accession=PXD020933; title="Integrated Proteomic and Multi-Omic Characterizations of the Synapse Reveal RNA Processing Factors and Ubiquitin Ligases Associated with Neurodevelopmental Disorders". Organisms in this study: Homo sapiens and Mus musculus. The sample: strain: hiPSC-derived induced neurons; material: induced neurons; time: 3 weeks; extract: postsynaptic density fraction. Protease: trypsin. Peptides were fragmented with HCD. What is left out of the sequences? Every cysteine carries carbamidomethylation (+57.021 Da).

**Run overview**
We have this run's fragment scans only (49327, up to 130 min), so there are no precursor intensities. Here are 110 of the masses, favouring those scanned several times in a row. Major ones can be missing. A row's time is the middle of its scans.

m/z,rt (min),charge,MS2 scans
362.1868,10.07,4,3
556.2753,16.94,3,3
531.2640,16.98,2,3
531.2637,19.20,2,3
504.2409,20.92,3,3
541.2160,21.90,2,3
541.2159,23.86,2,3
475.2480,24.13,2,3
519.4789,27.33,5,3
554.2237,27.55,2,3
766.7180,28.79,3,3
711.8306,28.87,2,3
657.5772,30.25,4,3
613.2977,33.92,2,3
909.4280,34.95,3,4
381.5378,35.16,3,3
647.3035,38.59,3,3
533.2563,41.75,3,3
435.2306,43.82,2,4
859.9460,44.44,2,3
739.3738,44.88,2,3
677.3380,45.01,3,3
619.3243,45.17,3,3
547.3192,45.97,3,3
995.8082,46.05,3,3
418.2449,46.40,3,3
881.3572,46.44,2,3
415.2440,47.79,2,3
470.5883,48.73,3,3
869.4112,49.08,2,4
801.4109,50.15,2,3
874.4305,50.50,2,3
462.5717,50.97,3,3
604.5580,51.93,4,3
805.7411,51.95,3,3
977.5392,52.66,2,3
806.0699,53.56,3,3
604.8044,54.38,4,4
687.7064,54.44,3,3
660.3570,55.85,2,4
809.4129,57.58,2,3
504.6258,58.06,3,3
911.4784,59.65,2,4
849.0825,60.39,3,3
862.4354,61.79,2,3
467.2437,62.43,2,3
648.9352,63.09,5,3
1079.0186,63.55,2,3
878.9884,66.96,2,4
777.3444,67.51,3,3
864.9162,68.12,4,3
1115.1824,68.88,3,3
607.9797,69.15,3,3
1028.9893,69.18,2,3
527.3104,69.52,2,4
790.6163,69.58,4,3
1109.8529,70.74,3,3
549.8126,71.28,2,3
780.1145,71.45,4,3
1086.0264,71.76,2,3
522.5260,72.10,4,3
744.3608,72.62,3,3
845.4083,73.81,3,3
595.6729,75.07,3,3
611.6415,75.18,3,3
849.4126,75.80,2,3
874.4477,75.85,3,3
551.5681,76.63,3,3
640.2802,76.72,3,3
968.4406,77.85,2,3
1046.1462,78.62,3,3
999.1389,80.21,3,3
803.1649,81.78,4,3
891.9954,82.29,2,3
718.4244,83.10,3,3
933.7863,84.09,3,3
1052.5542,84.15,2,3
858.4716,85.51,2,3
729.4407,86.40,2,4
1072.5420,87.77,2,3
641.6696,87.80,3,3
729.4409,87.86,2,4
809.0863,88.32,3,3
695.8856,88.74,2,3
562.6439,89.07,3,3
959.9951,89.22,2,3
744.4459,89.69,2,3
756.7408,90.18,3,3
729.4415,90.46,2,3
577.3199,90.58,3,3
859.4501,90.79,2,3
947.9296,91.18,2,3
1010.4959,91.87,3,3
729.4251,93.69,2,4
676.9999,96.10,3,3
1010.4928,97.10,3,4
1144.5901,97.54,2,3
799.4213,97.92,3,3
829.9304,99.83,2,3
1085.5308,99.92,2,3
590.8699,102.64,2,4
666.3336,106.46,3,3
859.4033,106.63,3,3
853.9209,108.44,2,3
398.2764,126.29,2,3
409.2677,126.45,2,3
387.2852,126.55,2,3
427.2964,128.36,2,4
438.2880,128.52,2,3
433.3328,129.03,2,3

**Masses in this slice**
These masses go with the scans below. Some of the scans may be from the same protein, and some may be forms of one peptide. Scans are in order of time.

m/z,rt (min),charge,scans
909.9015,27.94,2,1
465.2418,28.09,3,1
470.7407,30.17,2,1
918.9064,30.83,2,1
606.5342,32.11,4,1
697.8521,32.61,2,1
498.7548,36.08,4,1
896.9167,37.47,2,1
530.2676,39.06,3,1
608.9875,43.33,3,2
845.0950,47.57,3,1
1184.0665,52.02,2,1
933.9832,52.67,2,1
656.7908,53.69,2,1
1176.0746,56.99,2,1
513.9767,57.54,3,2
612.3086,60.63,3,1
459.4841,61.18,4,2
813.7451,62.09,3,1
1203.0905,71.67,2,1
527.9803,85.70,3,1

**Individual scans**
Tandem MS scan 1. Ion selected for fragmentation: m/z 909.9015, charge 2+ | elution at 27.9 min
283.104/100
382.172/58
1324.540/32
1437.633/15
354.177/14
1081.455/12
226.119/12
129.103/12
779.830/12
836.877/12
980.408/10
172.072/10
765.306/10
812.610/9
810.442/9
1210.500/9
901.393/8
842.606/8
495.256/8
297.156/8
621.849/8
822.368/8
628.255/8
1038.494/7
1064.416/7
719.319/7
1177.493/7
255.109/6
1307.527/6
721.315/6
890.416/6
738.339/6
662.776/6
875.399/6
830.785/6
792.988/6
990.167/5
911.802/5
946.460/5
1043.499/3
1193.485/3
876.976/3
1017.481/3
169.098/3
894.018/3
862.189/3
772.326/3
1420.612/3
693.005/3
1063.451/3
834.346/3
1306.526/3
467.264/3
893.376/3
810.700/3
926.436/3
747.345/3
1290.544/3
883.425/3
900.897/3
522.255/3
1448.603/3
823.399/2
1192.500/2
Top hit: D[-18.0106]GQVINETSQHHDDLE
Conf.: 0.85
Could also be: nothing close
Source protein: Vimentin (VIM, P08670)
Peak labels: 628.26 -> y(5); 893.38 -> y(7); 980.41 -> y(8); 1081.46 -> y(9); 1210.50 -> y(10); 1324.54 -> y(11); 662.78 -> y(11)(2+); 1437.63 -> y(12); 719.32 -> y(12)(2+); 283.10 -> b(3); 382.17 -> b(4); 495.26 -> b(5); 738.34 -> b(7); 779.83 -> b(14)(2+); 1063.45 -> y(9)-H2O; 1306.53 -> y(11)-H2O; 721.32 -> b(7)-NH3; 822.37 -> b(8)-NH3; 255.11 -> a(3); 354.18 -> a(4); 467.26 -> a(5); 900.90 -> precursor-H2O(2+); 901.39 -> precursor-NH3(2+)

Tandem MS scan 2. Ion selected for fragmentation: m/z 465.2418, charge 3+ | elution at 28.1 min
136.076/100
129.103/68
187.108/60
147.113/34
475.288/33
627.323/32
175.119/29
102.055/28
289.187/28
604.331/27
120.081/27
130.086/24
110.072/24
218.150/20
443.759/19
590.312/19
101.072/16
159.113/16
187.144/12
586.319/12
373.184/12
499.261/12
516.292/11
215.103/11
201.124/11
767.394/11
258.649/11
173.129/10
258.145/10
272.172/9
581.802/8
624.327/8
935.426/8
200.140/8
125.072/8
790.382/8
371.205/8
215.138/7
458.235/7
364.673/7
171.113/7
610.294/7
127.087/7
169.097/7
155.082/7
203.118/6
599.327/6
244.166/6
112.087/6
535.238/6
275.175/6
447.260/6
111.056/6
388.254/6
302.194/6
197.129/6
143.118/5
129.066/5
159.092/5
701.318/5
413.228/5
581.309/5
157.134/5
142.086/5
Top hit: DVRQQYESVAAK
Conf.: 0.99
Could also be: nothing close
Source protein: Vimentin (VIM, P08670)
Peak labels: 147.11 -> y(1); 218.15 -> y(2); 289.19 -> y(3); 388.25 -> y(4); 475.29 -> y(5); 604.33 -> y(6); 767.39 -> y(7); 590.31 -> y(10)(2+); 215.10 -> b(2); 371.21 -> b(3); 499.26 -> b(4); 627.32 -> b(5); 790.38 -> b(6); 129.10 -> y(1)-H2O; 130.09 -> y(1)-NH3; 200.14 -> y(2)-H2O; 201.12 -> y(2)-NH3; 586.32 -> y(6)-H2O; 581.31 -> y(10)-H2O(2+); 581.80 -> y(10)-NH3(2+); 610.29 -> b(5)-NH3; 187.11 -> a(2); 599.33 -> a(5); 143.12 -> internal-VA-CO; 171.11 -> internal-VA; 258.15 -> internal-SVA; 413.23 -> internal-RQQ; 101.07 -> Q immonium; 102.06 -> E immonium; 112.09 -> R-NH3 immonium; 136.08 -> Y immonium

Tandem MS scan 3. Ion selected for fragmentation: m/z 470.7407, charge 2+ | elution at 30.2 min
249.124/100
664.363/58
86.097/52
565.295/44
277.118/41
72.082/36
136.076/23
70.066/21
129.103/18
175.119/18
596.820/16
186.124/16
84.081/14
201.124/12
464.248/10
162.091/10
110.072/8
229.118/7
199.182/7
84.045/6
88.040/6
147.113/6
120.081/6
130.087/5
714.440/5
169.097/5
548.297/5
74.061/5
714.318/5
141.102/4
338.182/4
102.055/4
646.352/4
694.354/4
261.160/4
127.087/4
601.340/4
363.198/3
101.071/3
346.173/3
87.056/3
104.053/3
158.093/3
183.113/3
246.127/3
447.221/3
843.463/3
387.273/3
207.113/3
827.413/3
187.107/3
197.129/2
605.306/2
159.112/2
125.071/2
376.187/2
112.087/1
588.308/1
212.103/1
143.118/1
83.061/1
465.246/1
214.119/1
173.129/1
Top hit: [+26.0157]-SYVTTSTR
Conf.: 0.75
Could also be: nothing close
Source protein: Vimentin (VIM, P08670), if the peptide is right
Peak labels: 175.12 -> y(1); 363.20 -> y(3); 464.25 -> y(4); 565.30 -> y(5); 664.36 -> y(6); 277.12 -> b(2); 376.19 -> b(3); 158.09 -> y(1)-NH3; 346.17 -> y(3)-NH3; 447.22 -> y(4)-NH3; 646.35 -> y(6)-H2O; 249.12 -> a(2); 173.13 -> internal-VT-CO; 183.11 -> internal-VT-H2O; 201.12 -> internal-VT; 72.08 -> V immonium; 74.06 -> T immonium; 112.09 -> R-NH3 immonium; 136.08 -> Y immonium

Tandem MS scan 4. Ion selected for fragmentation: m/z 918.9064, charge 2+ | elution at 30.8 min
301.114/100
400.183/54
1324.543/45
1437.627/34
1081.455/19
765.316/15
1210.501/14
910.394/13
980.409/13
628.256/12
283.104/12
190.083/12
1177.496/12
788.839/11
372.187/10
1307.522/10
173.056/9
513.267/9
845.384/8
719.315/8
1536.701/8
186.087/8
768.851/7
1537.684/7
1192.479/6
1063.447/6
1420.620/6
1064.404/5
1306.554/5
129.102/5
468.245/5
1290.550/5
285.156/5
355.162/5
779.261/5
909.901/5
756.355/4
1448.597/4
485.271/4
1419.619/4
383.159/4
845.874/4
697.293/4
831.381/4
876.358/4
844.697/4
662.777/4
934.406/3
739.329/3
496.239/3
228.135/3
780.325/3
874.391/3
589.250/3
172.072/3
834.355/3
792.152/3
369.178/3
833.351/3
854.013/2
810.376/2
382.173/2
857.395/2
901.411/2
Compared with scan 1, this peptide measures about 18.01 Da heavier. Recurring here: that scan's y(5), y(8), y(9), y(10), y(11), y(11)(2+), y(12) and y(12)(2+). Moved by the same mass, divided by the ion's charge: scan 1's b(3) to 301.11, b(4) to 400.18, b(5) to 513.27, b(7) to 756.36, b(14)(2+) to 788.84.
Top hit: DGQVINETSQHHDDLE
Conf.: 0.99
Could also be: nothing close
Source protein: Vimentin (VIM, P08670)
Peak labels: 628.26 -> y(5); 765.32 -> y(6); 980.41 -> y(8); 1081.46 -> y(9); 1210.50 -> y(10); 1324.54 -> y(11); 662.78 -> y(11)(2+); 1437.63 -> y(12); 719.32 -> y(12)(2+); 1536.70 -> y(13); 768.85 -> y(13)(2+); 173.06 -> b(2); 301.11 -> b(3); 400.18 -> b(4); 513.27 -> b(5); 756.36 -> b(7); 857.40 -> b(8); 788.84 -> b(14)(2+); 845.38 -> b(15)(2+); 876.36 -> y(7)-NH3; 1063.45 -> y(9)-H2O; 1192.48 -> y(10)-H2O; 1307.52 -> y(11)-NH3; 1419.62 -> y(12)-H2O; 283.10 -> b(3)-H2O; 382.17 -> b(4)-H2O; 383.16 -> b(4)-NH3; 496.24 -> b(5)-NH3; 739.33 -> b(7)-NH3; 780.33 -> b(14)-NH3(2+); 372.19 -> a(4); 485.27 -> a(5); 909.90 -> precursor-H2O(2+); 910.39 -> precursor-NH3(2+); 186.09 -> internal-GQ; 228.14 -> internal-QV; 285.16 -> internal-GQV; 1420.62 -> y(12)-H2O iso1

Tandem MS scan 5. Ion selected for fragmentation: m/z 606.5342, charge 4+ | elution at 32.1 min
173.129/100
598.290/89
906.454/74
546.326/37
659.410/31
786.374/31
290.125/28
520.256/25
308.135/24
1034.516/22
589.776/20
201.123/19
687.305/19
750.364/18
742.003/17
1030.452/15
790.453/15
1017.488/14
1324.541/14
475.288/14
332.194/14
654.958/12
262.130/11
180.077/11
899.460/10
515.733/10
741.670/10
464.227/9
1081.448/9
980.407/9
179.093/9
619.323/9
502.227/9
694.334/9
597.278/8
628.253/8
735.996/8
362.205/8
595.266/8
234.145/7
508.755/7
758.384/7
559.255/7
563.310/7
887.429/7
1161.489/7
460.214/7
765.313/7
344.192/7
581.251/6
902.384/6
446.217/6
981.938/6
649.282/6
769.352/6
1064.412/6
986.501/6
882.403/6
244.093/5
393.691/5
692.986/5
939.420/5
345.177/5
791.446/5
Relative to scan 4, this peptide measures about 586.31 Da heavier. The peaks in common include scan 4's y(5), y(6), y(8), y(9) and y(11). Shifted by that mass: that scan's b(3) to 887.43 (b(8) here), b(4) to 986.50 (b(9) here).
Top hit: TVETRDGQVINETSQHHDDLE
Conf.: 0.90
Could also be: nothing close
Source protein: Vimentin (VIM, P08670)
Peak labels: 628.25 -> y(5); 765.31 -> y(6); 980.41 -> y(8); 1081.45 -> y(9); 1324.54 -> y(11); 741.67 -> y(19)(3+); 201.12 -> b(2); 887.43 -> b(8); 986.50 -> b(9); 1064.41 -> y(9)-NH3; 173.13 -> a(2); 502.23 -> internal-ETRD; 742.00 -> y(19)(3+) iso1

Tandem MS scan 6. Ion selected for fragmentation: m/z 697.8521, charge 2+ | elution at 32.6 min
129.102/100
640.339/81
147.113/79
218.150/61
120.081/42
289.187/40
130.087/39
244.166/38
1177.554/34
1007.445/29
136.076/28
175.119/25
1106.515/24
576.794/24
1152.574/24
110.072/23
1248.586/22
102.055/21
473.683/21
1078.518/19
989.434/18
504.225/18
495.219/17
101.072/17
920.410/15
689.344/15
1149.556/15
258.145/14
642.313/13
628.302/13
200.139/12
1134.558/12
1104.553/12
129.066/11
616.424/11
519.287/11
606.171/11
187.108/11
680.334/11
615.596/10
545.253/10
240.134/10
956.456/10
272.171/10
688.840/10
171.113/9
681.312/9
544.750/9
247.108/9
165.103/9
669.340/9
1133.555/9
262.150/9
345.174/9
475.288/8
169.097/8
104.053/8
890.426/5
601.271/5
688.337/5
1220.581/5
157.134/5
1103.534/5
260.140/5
Compared with scan 2, this peptide measures about 0.99 Da heavier. The peaks in common include that scan's y(1), y(2), y(3) and y(5). Shifted by that mass: that scan's b(5) to 628.30.
Top hit: DVRQ[+0.9840]QYESVAAK
Conf.: 0.50
Could also be: DVRQQ[+0.9840]YESVAAK, probability 0.45
Source protein: Vimentin (VIM, P08670)
Peak labels (top candidate): 147.11 -> y(1); 218.15 -> y(2); 289.19 -> y(3); 475.29 -> y(5); 640.34 -> y(11)(2+); 628.30 -> b(5); 920.41 -> b(7); 1007.45 -> b(8); 504.23 -> b(8)(2+); 1106.52 -> b(9); 1177.55 -> b(10); 1248.59 -> b(11); 129.10 -> y(1)-H2O; 130.09 -> y(1)-NH3; 200.14 -> y(2)-H2O; 989.43 -> b(8)-H2O; 495.22 -> b(8)-H2O(2+); 544.75 -> b(9)-H2O(2+); 187.11 -> a(2); 1078.52 -> a(9); 1149.56 -> a(10); 688.84 -> precursor-H2O(2+); 171.11 -> internal-VA; 240.13 -> internal-SVA-H2O; 258.15 -> internal-SVA; 101.07 -> Q immonium; 102.06 -> E immonium; 136.08 -> Y immonium; 545.25 -> b(9)-H2O(2+) iso1; 689.34 -> precursor-H2O(2+) iso1

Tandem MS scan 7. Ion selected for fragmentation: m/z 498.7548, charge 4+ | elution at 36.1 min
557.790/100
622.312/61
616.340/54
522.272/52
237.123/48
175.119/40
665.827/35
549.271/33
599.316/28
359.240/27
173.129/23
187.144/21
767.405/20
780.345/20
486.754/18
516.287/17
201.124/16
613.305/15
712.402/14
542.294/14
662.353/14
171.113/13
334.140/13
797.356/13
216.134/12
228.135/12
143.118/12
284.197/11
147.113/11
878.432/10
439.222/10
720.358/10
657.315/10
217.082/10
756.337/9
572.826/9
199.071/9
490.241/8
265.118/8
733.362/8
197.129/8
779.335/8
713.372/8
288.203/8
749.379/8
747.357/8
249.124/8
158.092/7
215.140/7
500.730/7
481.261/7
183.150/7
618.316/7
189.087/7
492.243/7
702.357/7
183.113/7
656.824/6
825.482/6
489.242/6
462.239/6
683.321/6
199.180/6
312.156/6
Top hit: SKFADLSEAANRNNDALR
Conf.: 0.99
Could also be: nothing close
Source protein: Vimentin (VIM, P08670)
Peak labels: 175.12 -> y(1); 288.20 -> y(2); 359.24 -> y(3); 702.36 -> y(6); 486.75 -> y(8)(2+); 522.27 -> y(9)(2+); 557.79 -> y(10)(2+); 622.31 -> y(11)(2+); 665.83 -> y(12)(2+); 216.13 -> b(2); 549.27 -> b(5); 662.35 -> b(6); 749.38 -> b(7); 878.43 -> b(8); 158.09 -> y(1)-NH3; 613.31 -> y(11)-H2O(2+); 656.82 -> y(12)-H2O(2+); 657.32 -> y(12)-NH3(2+); 713.37 -> y(13)-H2O(2+); 173.13 -> internal-LS-CO; 183.11 -> internal-LS-H2O; 189.09 -> internal-SE-CO; 199.07 -> internal-SE-H2O; 201.12 -> internal-LS; 217.08 -> internal-SE; 334.14 -> internal-FAD; 462.24 -> internal-KFAD

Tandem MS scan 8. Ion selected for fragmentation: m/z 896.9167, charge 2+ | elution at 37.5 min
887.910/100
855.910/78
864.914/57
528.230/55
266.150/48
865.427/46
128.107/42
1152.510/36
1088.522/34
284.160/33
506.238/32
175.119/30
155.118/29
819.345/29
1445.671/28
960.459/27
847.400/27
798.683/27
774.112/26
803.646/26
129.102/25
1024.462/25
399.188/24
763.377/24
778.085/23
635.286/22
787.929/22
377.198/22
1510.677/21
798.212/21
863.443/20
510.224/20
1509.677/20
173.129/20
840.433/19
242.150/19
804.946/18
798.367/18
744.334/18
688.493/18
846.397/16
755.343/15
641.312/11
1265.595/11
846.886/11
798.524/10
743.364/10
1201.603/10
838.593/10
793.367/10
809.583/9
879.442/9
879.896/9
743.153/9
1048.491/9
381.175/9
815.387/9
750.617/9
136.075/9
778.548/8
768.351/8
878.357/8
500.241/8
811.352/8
Top hit: [+42.0106]-LQDEIQNM[+15.9949]KEEMAR
Conf.: 0.80
Could also be: nothing close
Source protein: Vimentin (VIM, P08670), if the peptide is right
Peak labels: 175.12 -> y(1); 377.20 -> y(3); 506.24 -> y(4); 635.29 -> y(5); 763.38 -> y(6); 1024.46 -> y(8); 1152.51 -> y(9); 1265.60 -> y(10); 1509.68 -> y(12); 755.34 -> y(12)(2+); 284.16 -> b(2); 399.19 -> b(3); 528.23 -> b(4); 641.31 -> b(5); 960.46 -> y(8)-CH4SO; 1088.52 -> y(9)-CH4SO; 1201.60 -> y(10)-CH4SO; 1445.67 -> y(12)-CH4SO; 266.15 -> b(2)-H2O; 381.18 -> b(3)-H2O; 510.22 -> b(4)-H2O; 128.11 -> a(1); 864.91 -> precursor-CH4SO(2+); 887.91 -> precursor-H2O(2+); 1510.68 -> y(12) iso1

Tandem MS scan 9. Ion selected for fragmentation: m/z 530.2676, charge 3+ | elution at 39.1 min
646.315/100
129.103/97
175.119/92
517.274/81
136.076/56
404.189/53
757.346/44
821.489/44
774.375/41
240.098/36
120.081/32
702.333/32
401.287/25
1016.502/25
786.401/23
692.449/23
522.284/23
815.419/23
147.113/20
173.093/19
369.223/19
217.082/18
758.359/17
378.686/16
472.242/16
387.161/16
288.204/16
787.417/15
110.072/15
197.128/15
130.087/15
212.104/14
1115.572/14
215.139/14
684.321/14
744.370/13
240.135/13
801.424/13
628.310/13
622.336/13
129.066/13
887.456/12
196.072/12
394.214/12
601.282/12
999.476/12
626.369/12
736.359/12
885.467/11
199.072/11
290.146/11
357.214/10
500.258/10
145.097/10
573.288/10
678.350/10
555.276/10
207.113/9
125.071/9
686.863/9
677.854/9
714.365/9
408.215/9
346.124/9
Top hit: TN[+0.9840]EKVELQELNDR
Conf.: 0.99
Could also be: nothing close
Source protein: Vimentin (VIM, P08670) (or a close relative)
Peak labels: 175.12 -> y(1); 290.15 -> y(2); 404.19 -> y(3); 517.27 -> y(4); 646.32 -> y(5); 774.38 -> y(6); 887.46 -> y(7); 1016.50 -> y(8); 1115.57 -> y(9); 622.34 -> y(10)(2+); 686.86 -> y(11)(2+); 744.37 -> y(12)(2+); 217.08 -> b(2); 346.12 -> b(3); 573.29 -> b(5); 702.33 -> b(6); 815.42 -> b(7); 408.22 -> b(7)(2+); 472.24 -> b(8)(2+); 387.16 -> y(3)-NH3; 628.31 -> y(5)-H2O; 757.35 -> y(6)-NH3; 378.69 -> y(6)-H2O(2+); 999.48 -> y(8)-NH3; 677.85 -> y(11)-H2O(2+); 678.35 -> y(11)-NH3(2+); 199.07 -> b(2)-H2O; 555.28 -> b(5)-H2O; 684.32 -> b(6)-H2O; 787.42 -> a(7); 357.21 -> internal-EKV

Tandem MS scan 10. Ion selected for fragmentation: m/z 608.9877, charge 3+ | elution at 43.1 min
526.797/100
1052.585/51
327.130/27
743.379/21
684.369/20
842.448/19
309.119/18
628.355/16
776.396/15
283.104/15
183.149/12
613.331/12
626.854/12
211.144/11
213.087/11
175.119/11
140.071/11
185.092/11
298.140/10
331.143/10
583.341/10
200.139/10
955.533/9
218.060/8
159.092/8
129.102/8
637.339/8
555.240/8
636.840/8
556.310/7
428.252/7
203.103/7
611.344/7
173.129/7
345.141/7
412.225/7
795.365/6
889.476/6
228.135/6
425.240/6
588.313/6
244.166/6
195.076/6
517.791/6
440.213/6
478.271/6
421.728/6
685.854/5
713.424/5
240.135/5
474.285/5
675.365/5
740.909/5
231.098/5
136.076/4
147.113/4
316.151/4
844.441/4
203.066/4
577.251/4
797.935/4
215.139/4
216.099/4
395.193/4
Top hit: ETNLDSLPLVDTHSKR
Conf.: 0.99
Could also be: nothing close
Source protein: Vimentin (VIM, P08670)
Peak labels: 175.12 -> y(1); 628.36 -> y(5); 743.38 -> y(6); 842.45 -> y(7); 421.73 -> y(7)(2+); 955.53 -> y(8); 478.27 -> y(8)(2+); 1052.59 -> y(9); 526.80 -> y(9)(2+); 583.34 -> y(10)(2+); 626.85 -> y(11)(2+); 684.37 -> y(12)(2+); 740.91 -> y(13)(2+); 797.94 -> y(14)(2+); 231.10 -> b(2); 345.14 -> b(3); 517.79 -> y(9)-H2O(2+); 675.37 -> y(12)-H2O(2+); 213.09 -> b(2)-H2O; 327.13 -> b(3)-H2O; 440.21 -> b(4)-H2O; 555.24 -> b(5)-H2O; 203.10 -> a(2); 183.15 -> internal-LP-CO; 200.14 -> internal-NL-CO; 203.07 -> internal-DS; 211.14 -> internal-LP; 216.10 -> internal-TN; 228.14 -> internal-NL; 298.14 -> internal-LDS-H2O; 316.15 -> internal-LDS; 425.24 -> internal-PLVD

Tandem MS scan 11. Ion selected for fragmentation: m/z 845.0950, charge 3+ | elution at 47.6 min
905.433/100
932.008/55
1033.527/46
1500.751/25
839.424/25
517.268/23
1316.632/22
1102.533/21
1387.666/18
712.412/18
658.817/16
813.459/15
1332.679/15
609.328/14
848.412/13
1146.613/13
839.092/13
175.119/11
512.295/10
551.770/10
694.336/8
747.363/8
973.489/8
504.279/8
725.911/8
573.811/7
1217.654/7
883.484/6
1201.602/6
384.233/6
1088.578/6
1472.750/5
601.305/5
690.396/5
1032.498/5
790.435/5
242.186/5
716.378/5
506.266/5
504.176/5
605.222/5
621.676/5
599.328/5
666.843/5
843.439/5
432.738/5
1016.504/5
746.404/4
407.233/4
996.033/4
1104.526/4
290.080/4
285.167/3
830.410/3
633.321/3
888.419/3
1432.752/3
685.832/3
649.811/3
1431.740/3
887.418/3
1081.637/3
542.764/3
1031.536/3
Top hit: RQVQSLTCEVDALKGTNESLER
Conf.: 0.99
Could also be: nothing close
Source protein: Vimentin (VIM, P08670)
Peak labels: 175.12 -> y(1); 504.28 -> y(4); 633.32 -> y(5); 747.36 -> y(6); 848.41 -> y(7); 905.43 -> y(8); 1033.53 -> y(9); 517.27 -> y(9)(2+); 1146.61 -> y(10); 573.81 -> y(10)(2+); 1217.65 -> y(11); 609.33 -> y(11)(2+); 1332.68 -> y(12); 666.84 -> y(12)(2+); 1431.74 -> y(13); 716.38 -> y(13)(2+); 285.17 -> b(2); 384.23 -> b(3); 512.30 -> b(4); 599.33 -> b(5); 712.41 -> b(6); 813.46 -> b(7); 407.23 -> b(7)(2+); 973.49 -> b(8); 1102.53 -> b(9); 551.77 -> b(9)(2+); 1201.60 -> b(10); 601.31 -> b(10)(2+); 1316.63 -> b(11); 658.82 -> b(11)(2+); 1387.67 -> b(12); 694.34 -> b(12)(2+); 1500.75 -> b(13); 843.44 -> b(15)(2+); 887.42 -> y(8)-H2O; 1016.50 -> y(9)-NH3; 542.76 -> b(9)-H2O(2+); 649.81 -> b(11)-H2O(2+); 1472.75 -> a(13); 839.09 -> precursor-H2O(3+); 839.42 -> precursor-NH3(3+); 242.19 -> internal-LK; 290.08 -> internal-CE; 504.18 -> internal-CEVD; 888.42 -> y(8)-H2O iso1; 1432.75 -> y(13) iso1

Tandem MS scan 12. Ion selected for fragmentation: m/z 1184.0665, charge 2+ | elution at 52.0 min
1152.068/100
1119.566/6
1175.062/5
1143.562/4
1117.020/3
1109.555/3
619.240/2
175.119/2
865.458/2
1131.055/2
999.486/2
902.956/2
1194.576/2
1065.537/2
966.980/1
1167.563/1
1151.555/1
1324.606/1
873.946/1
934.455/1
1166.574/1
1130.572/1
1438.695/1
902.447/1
Top hit: LQEEM[+15.9949]LQREEAENTLQSFR
Conf.: 0.90
Could also be: nothing close
Source protein: Vimentin (VIM, P08670)
Peak labels: 175.12 -> y(1); 865.46 -> y(7); 1065.54 -> y(9); 1194.58 -> y(10); 934.46 -> y(15)(2+); 1109.56 -> b(9)-CH4SO; 1152.07 -> precursor-CH4SO(2+); 1175.06 -> precursor-H2O(2+)

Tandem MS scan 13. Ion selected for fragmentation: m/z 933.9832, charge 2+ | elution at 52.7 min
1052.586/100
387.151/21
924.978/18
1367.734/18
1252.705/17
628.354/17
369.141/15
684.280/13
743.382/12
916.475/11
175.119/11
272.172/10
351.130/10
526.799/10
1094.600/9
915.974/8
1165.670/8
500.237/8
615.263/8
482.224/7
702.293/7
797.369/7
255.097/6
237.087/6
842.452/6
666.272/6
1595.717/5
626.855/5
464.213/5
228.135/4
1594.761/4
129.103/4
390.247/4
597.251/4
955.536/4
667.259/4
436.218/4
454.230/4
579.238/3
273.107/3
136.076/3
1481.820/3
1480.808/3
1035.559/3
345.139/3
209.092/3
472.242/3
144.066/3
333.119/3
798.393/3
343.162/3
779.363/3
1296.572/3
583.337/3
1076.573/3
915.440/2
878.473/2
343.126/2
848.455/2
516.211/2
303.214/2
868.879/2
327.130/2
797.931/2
Relative to scan 10, this peptide measures about 42.01 Da heavier. Shared peaks include that scan's y(6), y(7), y(8), y(9), y(9)(2+), y(10)(2+), y(11)(2+) and y(14)(2+). Shifted by that mass: scan 10's b(2) to 273.11, b(3) to 387.15.
Top hit: [+42.0106]-ETNLDSLPLVDTHSKR
Conf.: 0.85
Could also be: nothing close
Source protein: Vimentin (VIM, P08670)
Peak labels: 175.12 -> y(1); 303.21 -> y(2); 390.25 -> y(3); 628.35 -> y(5); 743.38 -> y(6); 842.45 -> y(7); 955.54 -> y(8); 1052.59 -> y(9); 526.80 -> y(9)(2+); 1165.67 -> y(10); 583.34 -> y(10)(2+); 1252.71 -> y(11); 626.86 -> y(11)(2+); 1367.73 -> y(12); 1480.81 -> y(13); 797.93 -> y(14)(2+); 848.46 -> y(15)(2+); 273.11 -> b(2); 387.15 -> b(3); 500.24 -> b(4); 615.26 -> b(5); 702.29 -> b(6); 1035.56 -> y(9)-NH3; 255.10 -> b(2)-H2O; 369.14 -> b(3)-H2O; 482.22 -> b(4)-H2O; 597.25 -> b(5)-H2O; 684.28 -> b(6)-H2O; 797.37 -> b(7)-H2O; 144.07 -> a(1); 472.24 -> a(4); 924.98 -> precursor-H2O(2+); 228.14 -> internal-NL; 343.16 -> internal-NLD; 1481.82 -> y(13) iso1

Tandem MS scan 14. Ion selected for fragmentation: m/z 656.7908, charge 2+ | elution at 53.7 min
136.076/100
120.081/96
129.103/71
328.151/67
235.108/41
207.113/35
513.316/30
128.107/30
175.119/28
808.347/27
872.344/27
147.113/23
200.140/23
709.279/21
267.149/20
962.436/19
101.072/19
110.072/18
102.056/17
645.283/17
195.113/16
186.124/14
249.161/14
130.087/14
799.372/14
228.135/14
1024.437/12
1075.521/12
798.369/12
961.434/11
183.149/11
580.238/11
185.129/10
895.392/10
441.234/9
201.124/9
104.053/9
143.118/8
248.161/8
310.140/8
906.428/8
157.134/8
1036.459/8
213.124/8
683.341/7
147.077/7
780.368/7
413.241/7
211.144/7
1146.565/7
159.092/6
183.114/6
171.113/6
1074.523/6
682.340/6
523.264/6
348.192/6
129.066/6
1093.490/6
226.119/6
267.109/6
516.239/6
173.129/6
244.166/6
Top hit: [+42.0106]-LGDLYEEEM[+15.9949]R
Conf.: 0.80
Could also be: nothing close
Source protein: Vimentin (VIM, P08670), if the peptide is right
Peak labels: 175.12 -> y(1); 580.24 -> y(4); 709.28 -> y(5); 872.34 -> y(6); 213.12 -> b(2); 328.15 -> b(3); 441.23 -> b(4); 516.24 -> y(4)-CH4SO; 645.28 -> y(5)-CH4SO; 808.35 -> y(6)-CH4SO; 1036.46 -> y(8)-CH4SO; 195.11 -> b(2)-H2O; 310.14 -> b(3)-H2O; 128.11 -> a(1); 185.13 -> a(2); 413.24 -> a(4); 102.06 -> E immonium; 104.05 -> M immonium; 136.08 -> Y immonium

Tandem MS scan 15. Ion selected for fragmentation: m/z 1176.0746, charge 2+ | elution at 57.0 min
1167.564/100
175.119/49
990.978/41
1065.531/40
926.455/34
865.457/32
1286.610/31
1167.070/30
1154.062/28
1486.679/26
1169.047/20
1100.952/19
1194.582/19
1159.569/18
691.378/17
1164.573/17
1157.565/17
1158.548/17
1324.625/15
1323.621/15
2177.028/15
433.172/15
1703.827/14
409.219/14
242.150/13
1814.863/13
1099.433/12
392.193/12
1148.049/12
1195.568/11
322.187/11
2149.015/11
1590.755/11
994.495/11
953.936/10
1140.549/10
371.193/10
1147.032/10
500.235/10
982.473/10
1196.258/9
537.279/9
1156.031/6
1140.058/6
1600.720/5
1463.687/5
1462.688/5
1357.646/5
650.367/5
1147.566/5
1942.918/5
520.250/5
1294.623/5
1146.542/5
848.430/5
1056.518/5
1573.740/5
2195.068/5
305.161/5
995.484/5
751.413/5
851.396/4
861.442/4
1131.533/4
Relative to scan 12, this peptide measures about 15.98 Da lighter. The peaks in common include that scan's y(1), y(7), y(9) and y(10). Shifted by that mass, divided by the ion's charge: scan 12's y(15)(2+) to 926.46.
Top hit: LQEEMLQREEAENTLQSFR
Conf.: 0.99
Could also be: nothing close
Source protein: Vimentin (VIM, P08670)
Peak labels: 175.12 -> y(1); 322.19 -> y(2); 409.22 -> y(3); 537.28 -> y(4); 650.37 -> y(5); 751.41 -> y(6); 865.46 -> y(7); 994.50 -> y(8); 1065.53 -> y(9); 1194.58 -> y(10); 1323.62 -> y(11); 926.46 -> y(15)(2+); 990.98 -> y(16)(2+); 242.15 -> b(2); 371.19 -> b(3); 500.24 -> b(4); 1157.57 -> b(9); 1286.61 -> b(10); 1357.65 -> b(11); 1486.68 -> b(12); 1600.72 -> b(13); 851.40 -> b(14)(2+); 1814.86 -> b(15); 1942.92 -> b(16); 2177.03 -> b(18); 305.16 -> y(2)-NH3; 392.19 -> y(3)-NH3; 520.25 -> y(4)-NH3; 848.43 -> y(7)-NH3; 1462.69 -> y(12)-NH3; 1590.76 -> y(13)-NH3; 1703.83 -> y(14)-NH3; 982.47 -> y(16)-NH3(2+); 1140.55 -> b(9)-NH3; 2149.02 -> a(18); 1167.07 -> precursor-H2O(2+); 1167.56 -> precursor-NH3(2+); 1324.63 -> y(11) iso1; 1463.69 -> y(12)-NH3 iso1

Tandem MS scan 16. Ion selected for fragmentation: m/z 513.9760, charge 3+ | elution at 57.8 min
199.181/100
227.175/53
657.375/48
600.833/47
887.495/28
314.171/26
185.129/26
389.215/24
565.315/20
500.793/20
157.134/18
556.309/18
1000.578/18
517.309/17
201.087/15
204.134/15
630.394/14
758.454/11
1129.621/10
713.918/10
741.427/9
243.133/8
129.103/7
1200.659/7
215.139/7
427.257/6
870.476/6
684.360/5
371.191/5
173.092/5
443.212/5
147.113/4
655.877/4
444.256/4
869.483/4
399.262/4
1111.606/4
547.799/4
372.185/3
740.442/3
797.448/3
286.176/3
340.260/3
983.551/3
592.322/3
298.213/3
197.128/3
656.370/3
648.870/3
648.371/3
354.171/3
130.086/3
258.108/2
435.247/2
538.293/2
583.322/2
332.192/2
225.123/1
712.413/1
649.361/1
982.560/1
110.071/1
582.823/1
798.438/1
Top hit: ILLAELEQLKGQGK
Conf.: 0.99
Could also be: nothing close
Source protein: Vimentin (VIM, P08670)
Peak labels: 147.11 -> y(1); 204.13 -> y(2); 332.19 -> y(3); 389.22 -> y(4); 517.31 -> y(5); 630.39 -> y(6); 758.45 -> y(7); 887.50 -> y(8); 444.26 -> y(8)(2+); 1000.58 -> y(9); 500.79 -> y(9)(2+); 1129.62 -> y(10); 565.32 -> y(10)(2+); 1200.66 -> y(11); 600.83 -> y(11)(2+); 657.38 -> y(12)(2+); 713.92 -> y(13)(2+); 227.18 -> b(2); 340.26 -> b(3); 129.10 -> y(1)-H2O; 130.09 -> y(1)-NH3; 372.19 -> y(4)-NH3; 741.43 -> y(7)-NH3; 869.48 -> y(8)-H2O; 870.48 -> y(8)-NH3; 435.25 -> y(8)-H2O(2+); 982.56 -> y(9)-H2O; 983.55 -> y(9)-NH3; 1111.61 -> y(10)-H2O; 556.31 -> y(10)-H2O(2+); 592.32 -> y(11)-NH3(2+); 648.37 -> y(12)-H2O(2+); 199.18 -> a(2); 157.13 -> internal-LA-CO; 173.09 -> internal-AE-CO; 185.13 -> internal-LA; 201.09 -> internal-AE; 215.14 -> internal-EL-CO; 225.12 -> internal-EL-H2O; 243.13 -> internal-EL; 258.11 -> internal-EQ; 298.21 -> internal-LLA; 314.17 -> internal-LAE; 371.19 -> internal-LEQ; 427.26 -> internal-LLAE; 443.21 -> internal-AELE; 648.87 -> y(12)-H2O(2+) iso1

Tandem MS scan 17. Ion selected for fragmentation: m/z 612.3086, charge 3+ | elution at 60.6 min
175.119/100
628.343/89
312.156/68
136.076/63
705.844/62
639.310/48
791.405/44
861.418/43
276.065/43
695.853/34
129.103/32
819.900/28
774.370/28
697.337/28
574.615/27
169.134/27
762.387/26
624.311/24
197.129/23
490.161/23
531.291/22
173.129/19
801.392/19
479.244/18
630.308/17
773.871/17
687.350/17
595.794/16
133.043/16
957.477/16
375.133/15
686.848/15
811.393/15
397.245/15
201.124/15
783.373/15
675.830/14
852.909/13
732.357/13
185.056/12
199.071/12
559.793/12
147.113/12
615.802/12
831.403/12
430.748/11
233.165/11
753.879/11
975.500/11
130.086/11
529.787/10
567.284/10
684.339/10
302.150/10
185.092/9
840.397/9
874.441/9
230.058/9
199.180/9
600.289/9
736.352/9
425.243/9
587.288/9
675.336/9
Top hit: [+26.0157]-LGDLYEEEMRELRR
Conf.: 0.50
Could also be: nothing close
Source protein: Vimentin (VIM, P08670), if the peptide is right
Peak labels: 175.12 -> y(1); 430.75 -> y(6)(2+); 559.79 -> y(8)(2+); 624.31 -> y(9)(2+); 705.84 -> y(10)(2+); 762.39 -> y(11)(2+); 819.90 -> y(12)(2+); 197.13 -> b(2); 312.16 -> b(3); 425.24 -> b(4); 615.80 -> y(9)-NH3(2+); 697.34 -> y(10)-NH3(2+); 753.88 -> y(11)-NH3(2+); 811.39 -> y(12)-NH3(2+); 169.13 -> a(2); 397.25 -> a(4); 136.08 -> Y immonium

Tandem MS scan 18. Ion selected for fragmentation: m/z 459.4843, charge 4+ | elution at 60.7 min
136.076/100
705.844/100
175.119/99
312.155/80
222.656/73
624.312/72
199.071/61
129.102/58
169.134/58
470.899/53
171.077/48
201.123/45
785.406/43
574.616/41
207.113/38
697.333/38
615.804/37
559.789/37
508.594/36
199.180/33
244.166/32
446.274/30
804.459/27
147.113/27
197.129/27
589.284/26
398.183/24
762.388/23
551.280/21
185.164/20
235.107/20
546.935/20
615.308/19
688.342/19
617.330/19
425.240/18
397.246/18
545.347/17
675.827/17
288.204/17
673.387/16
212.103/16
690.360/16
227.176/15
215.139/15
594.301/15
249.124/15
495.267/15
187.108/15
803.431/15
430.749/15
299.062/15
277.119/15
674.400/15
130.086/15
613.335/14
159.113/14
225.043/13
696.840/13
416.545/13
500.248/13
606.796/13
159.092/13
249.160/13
Top hit: [+26.0157]-LGDLYEEEMRELRR
Conf.: 0.85
Could also be: nothing close
Source protein: Vimentin (VIM, P08670)
Peak labels: 175.12 -> y(1); 222.66 -> y(3)(2+); 430.75 -> y(6)(2+); 495.27 -> y(7)(2+); 559.79 -> y(8)(2+); 624.31 -> y(9)(2+); 416.55 -> y(9)(3+); 705.84 -> y(10)(2+); 470.90 -> y(10)(3+); 762.39 -> y(11)(2+); 508.59 -> y(11)(3+); 546.94 -> y(12)(3+); 197.13 -> b(2); 312.16 -> b(3); 425.24 -> b(4); 551.28 -> y(8)-NH3(2+); 615.31 -> y(9)-H2O(2+); 615.80 -> y(9)-NH3(2+); 696.84 -> y(10)-H2O(2+); 697.33 -> y(10)-NH3(2+); 169.13 -> a(2); 397.25 -> a(4); 136.08 -> Y immonium

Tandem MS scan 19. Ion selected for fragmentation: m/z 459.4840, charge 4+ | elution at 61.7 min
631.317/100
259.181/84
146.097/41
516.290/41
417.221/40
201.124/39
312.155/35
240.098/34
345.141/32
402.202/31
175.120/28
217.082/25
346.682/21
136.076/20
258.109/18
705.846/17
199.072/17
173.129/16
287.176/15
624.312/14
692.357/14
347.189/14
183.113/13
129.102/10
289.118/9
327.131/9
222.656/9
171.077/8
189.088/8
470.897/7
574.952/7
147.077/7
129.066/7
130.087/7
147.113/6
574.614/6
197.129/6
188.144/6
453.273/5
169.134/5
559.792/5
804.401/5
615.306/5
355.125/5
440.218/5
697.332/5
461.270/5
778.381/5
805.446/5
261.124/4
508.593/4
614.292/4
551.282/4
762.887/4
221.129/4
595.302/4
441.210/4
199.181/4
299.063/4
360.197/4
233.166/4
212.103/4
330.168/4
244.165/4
Same precursor as scan 18. The peaks in common include scan 18's b(3), y(1), y(3)(2+), y(8)(2+), y(9)(2+), y(10)(2+), y(10)(3+) and y(11)(3+).
Top hit: [+26.0157]-LGDLYEEEMRELRR
Conf.: 0.85
Could also be: nothing close
Source protein: Vimentin (VIM, P08670)
Peak labels: 175.12 -> y(1); 222.66 -> y(3)(2+); 287.18 -> y(4)(2+); 559.79 -> y(8)(2+); 624.31 -> y(9)(2+); 705.85 -> y(10)(2+); 470.90 -> y(10)(3+); 508.59 -> y(11)(3+); 197.13 -> b(2); 312.16 -> b(3); 551.28 -> y(8)-NH3(2+); 615.31 -> y(9)-H2O(2+); 697.33 -> y(10)-NH3(2+); 169.13 -> a(2); 136.08 -> Y immonium

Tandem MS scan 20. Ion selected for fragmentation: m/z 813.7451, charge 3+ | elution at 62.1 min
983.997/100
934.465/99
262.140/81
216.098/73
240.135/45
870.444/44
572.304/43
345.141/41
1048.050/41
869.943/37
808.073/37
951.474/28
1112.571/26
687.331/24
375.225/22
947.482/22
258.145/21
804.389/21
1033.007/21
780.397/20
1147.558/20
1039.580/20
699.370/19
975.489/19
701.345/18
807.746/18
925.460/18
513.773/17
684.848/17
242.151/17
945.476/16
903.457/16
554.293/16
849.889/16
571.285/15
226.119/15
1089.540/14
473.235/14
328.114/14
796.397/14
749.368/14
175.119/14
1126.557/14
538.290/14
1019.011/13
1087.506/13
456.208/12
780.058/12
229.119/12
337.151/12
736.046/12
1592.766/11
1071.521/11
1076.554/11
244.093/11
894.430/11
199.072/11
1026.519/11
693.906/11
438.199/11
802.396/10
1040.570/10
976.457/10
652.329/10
Top hit: TNEKVELQELNDRFANYIDK
Conf.: 0.99
Could also be: nothing close
Source protein: Vimentin (VIM, P08670)
Peak labels: 262.14 -> y(2); 375.23 -> y(3); 538.29 -> y(4); 652.33 -> y(5); 870.44 -> y(7); 513.77 -> y(8)(2+); 571.29 -> y(9)(2+); 684.85 -> y(11)(2+); 749.37 -> y(12)(2+); 869.94 -> y(14)(2+); 934.47 -> y(15)(2+); 984.00 -> y(16)(2+); 1048.05 -> y(17)(2+); 1112.57 -> y(18)(2+); 780.06 -> y(19)(3+); 216.10 -> b(2); 345.14 -> b(3); 473.24 -> b(4); 572.30 -> b(5); 701.35 -> b(6); 1071.52 -> b(9); 951.47 -> b(16)(2+); 1033.01 -> b(17)(2+); 1089.54 -> b(18)(2+); 804.39 -> y(13)-H2O(2+); 975.49 -> y(16)-NH3(2+); 199.07 -> b(2)-NH3; 328.11 -> b(3)-NH3; 456.21 -> b(4)-NH3; 554.29 -> b(5)-H2O; 925.46 -> b(8)-NH3; 807.75 -> precursor-H2O(3+); 808.07 -> precursor-NH3(3+); 229.12 -> internal-VE; 240.14 -> internal-EK-H2O; 242.15 -> internal-LQ; 244.09 -> internal-NE; 258.15 -> internal-EK; 780.40 -> y(19)(3+) iso1

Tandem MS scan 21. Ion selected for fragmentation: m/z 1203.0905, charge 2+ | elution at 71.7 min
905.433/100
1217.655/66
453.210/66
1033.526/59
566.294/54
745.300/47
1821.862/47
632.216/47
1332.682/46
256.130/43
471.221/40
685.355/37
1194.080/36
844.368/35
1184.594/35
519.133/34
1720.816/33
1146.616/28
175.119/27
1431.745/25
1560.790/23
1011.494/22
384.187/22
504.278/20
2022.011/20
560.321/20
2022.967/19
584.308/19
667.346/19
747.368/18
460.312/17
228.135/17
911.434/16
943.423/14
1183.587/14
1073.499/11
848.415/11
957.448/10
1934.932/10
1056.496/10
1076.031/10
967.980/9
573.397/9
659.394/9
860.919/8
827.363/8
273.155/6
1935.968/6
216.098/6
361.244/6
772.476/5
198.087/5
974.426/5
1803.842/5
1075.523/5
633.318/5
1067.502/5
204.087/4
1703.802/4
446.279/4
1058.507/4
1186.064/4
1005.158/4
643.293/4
Relative to scan 11, this peptide measures about 128.10 Da lighter. Shared peaks include scan 11's y(6), y(7), y(8), y(9), y(10), y(11), y(12) and y(13). Moved by the same mass: that scan's b(3) to 256.13 (b(2) here), b(5) to 471.22 (b(4) here), b(6) to 584.31 (b(5) here), b(7) to 685.36 (b(6) here), b(9) to 974.43 (b(8) here).
Top hit: [+27.9949]-QVQSLTCEVDALKGTNESLER
Conf.: 0.90
Could also be: nothing close
Source protein: Vimentin (VIM, P08670)
Peak labels: 175.12 -> y(1); 504.28 -> y(4); 633.32 -> y(5); 747.37 -> y(6); 848.42 -> y(7); 905.43 -> y(8); 1033.53 -> y(9); 1146.62 -> y(10); 1217.66 -> y(11); 1332.68 -> y(12); 1431.75 -> y(13); 1560.79 -> y(14); 1720.82 -> y(15); 860.92 -> y(15)(2+); 1821.86 -> y(16); 911.43 -> y(16)(2+); 1934.93 -> y(17); 967.98 -> y(17)(2+); 2022.01 -> y(18); 1011.49 -> y(18)(2+); 1075.52 -> y(19)(2+); 256.13 -> b(2); 384.19 -> b(3); 471.22 -> b(4); 584.31 -> b(5); 685.36 -> b(6); 974.43 -> b(8); 1073.50 -> b(9); 1703.80 -> y(15)-NH3; 1803.84 -> y(16)-H2O; 453.21 -> b(4)-H2O; 566.29 -> b(5)-H2O; 667.35 -> b(6)-H2O; 827.36 -> b(7)-H2O; 228.14 -> a(2); 1194.08 -> precursor-H2O(2+); 198.09 -> internal-QS-H2O; 216.10 -> internal-QS; 1076.03 -> y(19)(2+) iso1

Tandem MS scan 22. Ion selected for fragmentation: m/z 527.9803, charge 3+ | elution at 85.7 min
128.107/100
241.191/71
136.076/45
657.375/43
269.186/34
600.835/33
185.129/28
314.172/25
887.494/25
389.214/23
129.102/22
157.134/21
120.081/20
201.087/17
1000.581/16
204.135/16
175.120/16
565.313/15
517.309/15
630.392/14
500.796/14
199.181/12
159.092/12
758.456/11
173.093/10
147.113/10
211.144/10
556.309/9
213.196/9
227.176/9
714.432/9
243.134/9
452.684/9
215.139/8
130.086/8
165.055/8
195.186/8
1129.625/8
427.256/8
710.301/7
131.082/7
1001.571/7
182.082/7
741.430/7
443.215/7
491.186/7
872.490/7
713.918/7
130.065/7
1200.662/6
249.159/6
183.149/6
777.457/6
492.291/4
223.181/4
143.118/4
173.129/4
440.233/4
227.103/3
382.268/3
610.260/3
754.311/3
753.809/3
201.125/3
Against scan 16, this peptide measures about 42.01 Da heavier. Recurring here: scan 16's y(9), y(9)(2+), y(10), y(10)(2+), y(11), y(11)(2+), y(12)(2+) and y(13)(2+). Shifted by that mass: scan 16's b(2) to 269.19, b(3) to 382.27.
Top hit: [+42.0106]-ILLAELEQLKGQGK
Conf.: 0.80
Could also be: nothing close
Source protein: Vimentin (VIM, P08670), if the peptide is right
Peak labels: 147.11 -> y(1); 204.14 -> y(2); 389.21 -> y(4); 517.31 -> y(5); 630.39 -> y(6); 758.46 -> y(7); 887.49 -> y(8); 1000.58 -> y(9); 500.80 -> y(9)(2+); 1129.63 -> y(10); 565.31 -> y(10)(2+); 1200.66 -> y(11); 600.84 -> y(11)(2+); 657.38 -> y(12)(2+); 713.92 -> y(13)(2+); 269.19 -> b(2); 382.27 -> b(3); 129.10 -> y(1)-H2O; 130.09 -> y(1)-NH3; 741.43 -> y(7)-NH3; 556.31 -> y(10)-H2O(2+); 128.11 -> a(1); 241.19 -> a(2); 157.13 -> internal-LA-CO; 173.09 -> internal-AE-CO; 185.13 -> internal-LA; 199.18 -> internal-LL-CO; 201.09 -> internal-AE; 215.14 -> internal-EL-CO; 227.18 -> internal-LL; 243.13 -> internal-EL; 314.17 -> internal-LAE; 427.26 -> internal-LLAE; 443.22 -> internal-AELE

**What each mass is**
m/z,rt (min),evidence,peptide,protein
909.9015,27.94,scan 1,D[-18.0106]GQVINETSQHHDDLE,VIM
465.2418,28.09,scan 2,DVRQQYESVAAK,VIM
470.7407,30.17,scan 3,[+26.0157]-SYVTTSTR (uncertain),"VIM, if the peptide is right"
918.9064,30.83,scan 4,DGQVINETSQHHDDLE,VIM
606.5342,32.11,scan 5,TVETRDGQVINETSQHHDDLE,VIM
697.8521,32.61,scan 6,DVRQ[+0.9840]QYESVAAK (site uncertain),VIM
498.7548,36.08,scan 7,SKFADLSEAANRNNDALR,VIM
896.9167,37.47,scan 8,[+42.0106]-LQDEIQNM[+15.9949]KEEMAR (uncertain),"VIM, if the peptide is right"
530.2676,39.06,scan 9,TN[+0.9840]EKVELQELNDR,VIM (or a close relative)
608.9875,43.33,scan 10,ETNLDSLPLVDTHSKR,VIM
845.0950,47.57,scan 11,RQVQSLTCEVDALKGTNESLER,VIM
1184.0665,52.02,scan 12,LQEEM[+15.9949]LQREEAENTLQSFR,VIM
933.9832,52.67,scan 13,[+42.0106]-ETNLDSLPLVDTHSKR,VIM
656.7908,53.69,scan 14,[+42.0106]-LGDLYEEEM[+15.9949]R (uncertain),"VIM, if the peptide is right"
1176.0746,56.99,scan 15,LQEEMLQREEAENTLQSFR,VIM
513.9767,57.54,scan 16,ILLAELEQLKGQGK,VIM
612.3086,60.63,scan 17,[+26.0157]-LGDLYEEEMRELRR (only a guess),"VIM, if the peptide is right"
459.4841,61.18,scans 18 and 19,[+26.0157]-LGDLYEEEMRELRR,VIM
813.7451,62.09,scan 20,TNEKVELQELNDRFANYIDK,VIM
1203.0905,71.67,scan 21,[+27.9949]-QVQSLTCEVDALKGTNESLER,VIM
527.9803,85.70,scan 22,[+42.0106]-ILLAELEQLKGQGK (uncertain),"VIM, if the peptide is right"

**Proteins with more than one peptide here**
- Scans 1, 2, 4, 5, 6, 7, 9, 10, 11, 12, 13, 15, 16, 18, 19, 20 and 21: 12 peptides of Vimentin (VIM, P08670). These scans cover residues 101-120, 130-143, 146-159, 189-207, 271-282, 293-310, 321-342, 425-440 and 446-466 of its 466 residues. 1 of the peptides could also come from a close relative. Scans 3, 8, 14, 17 and 22 may belong here too.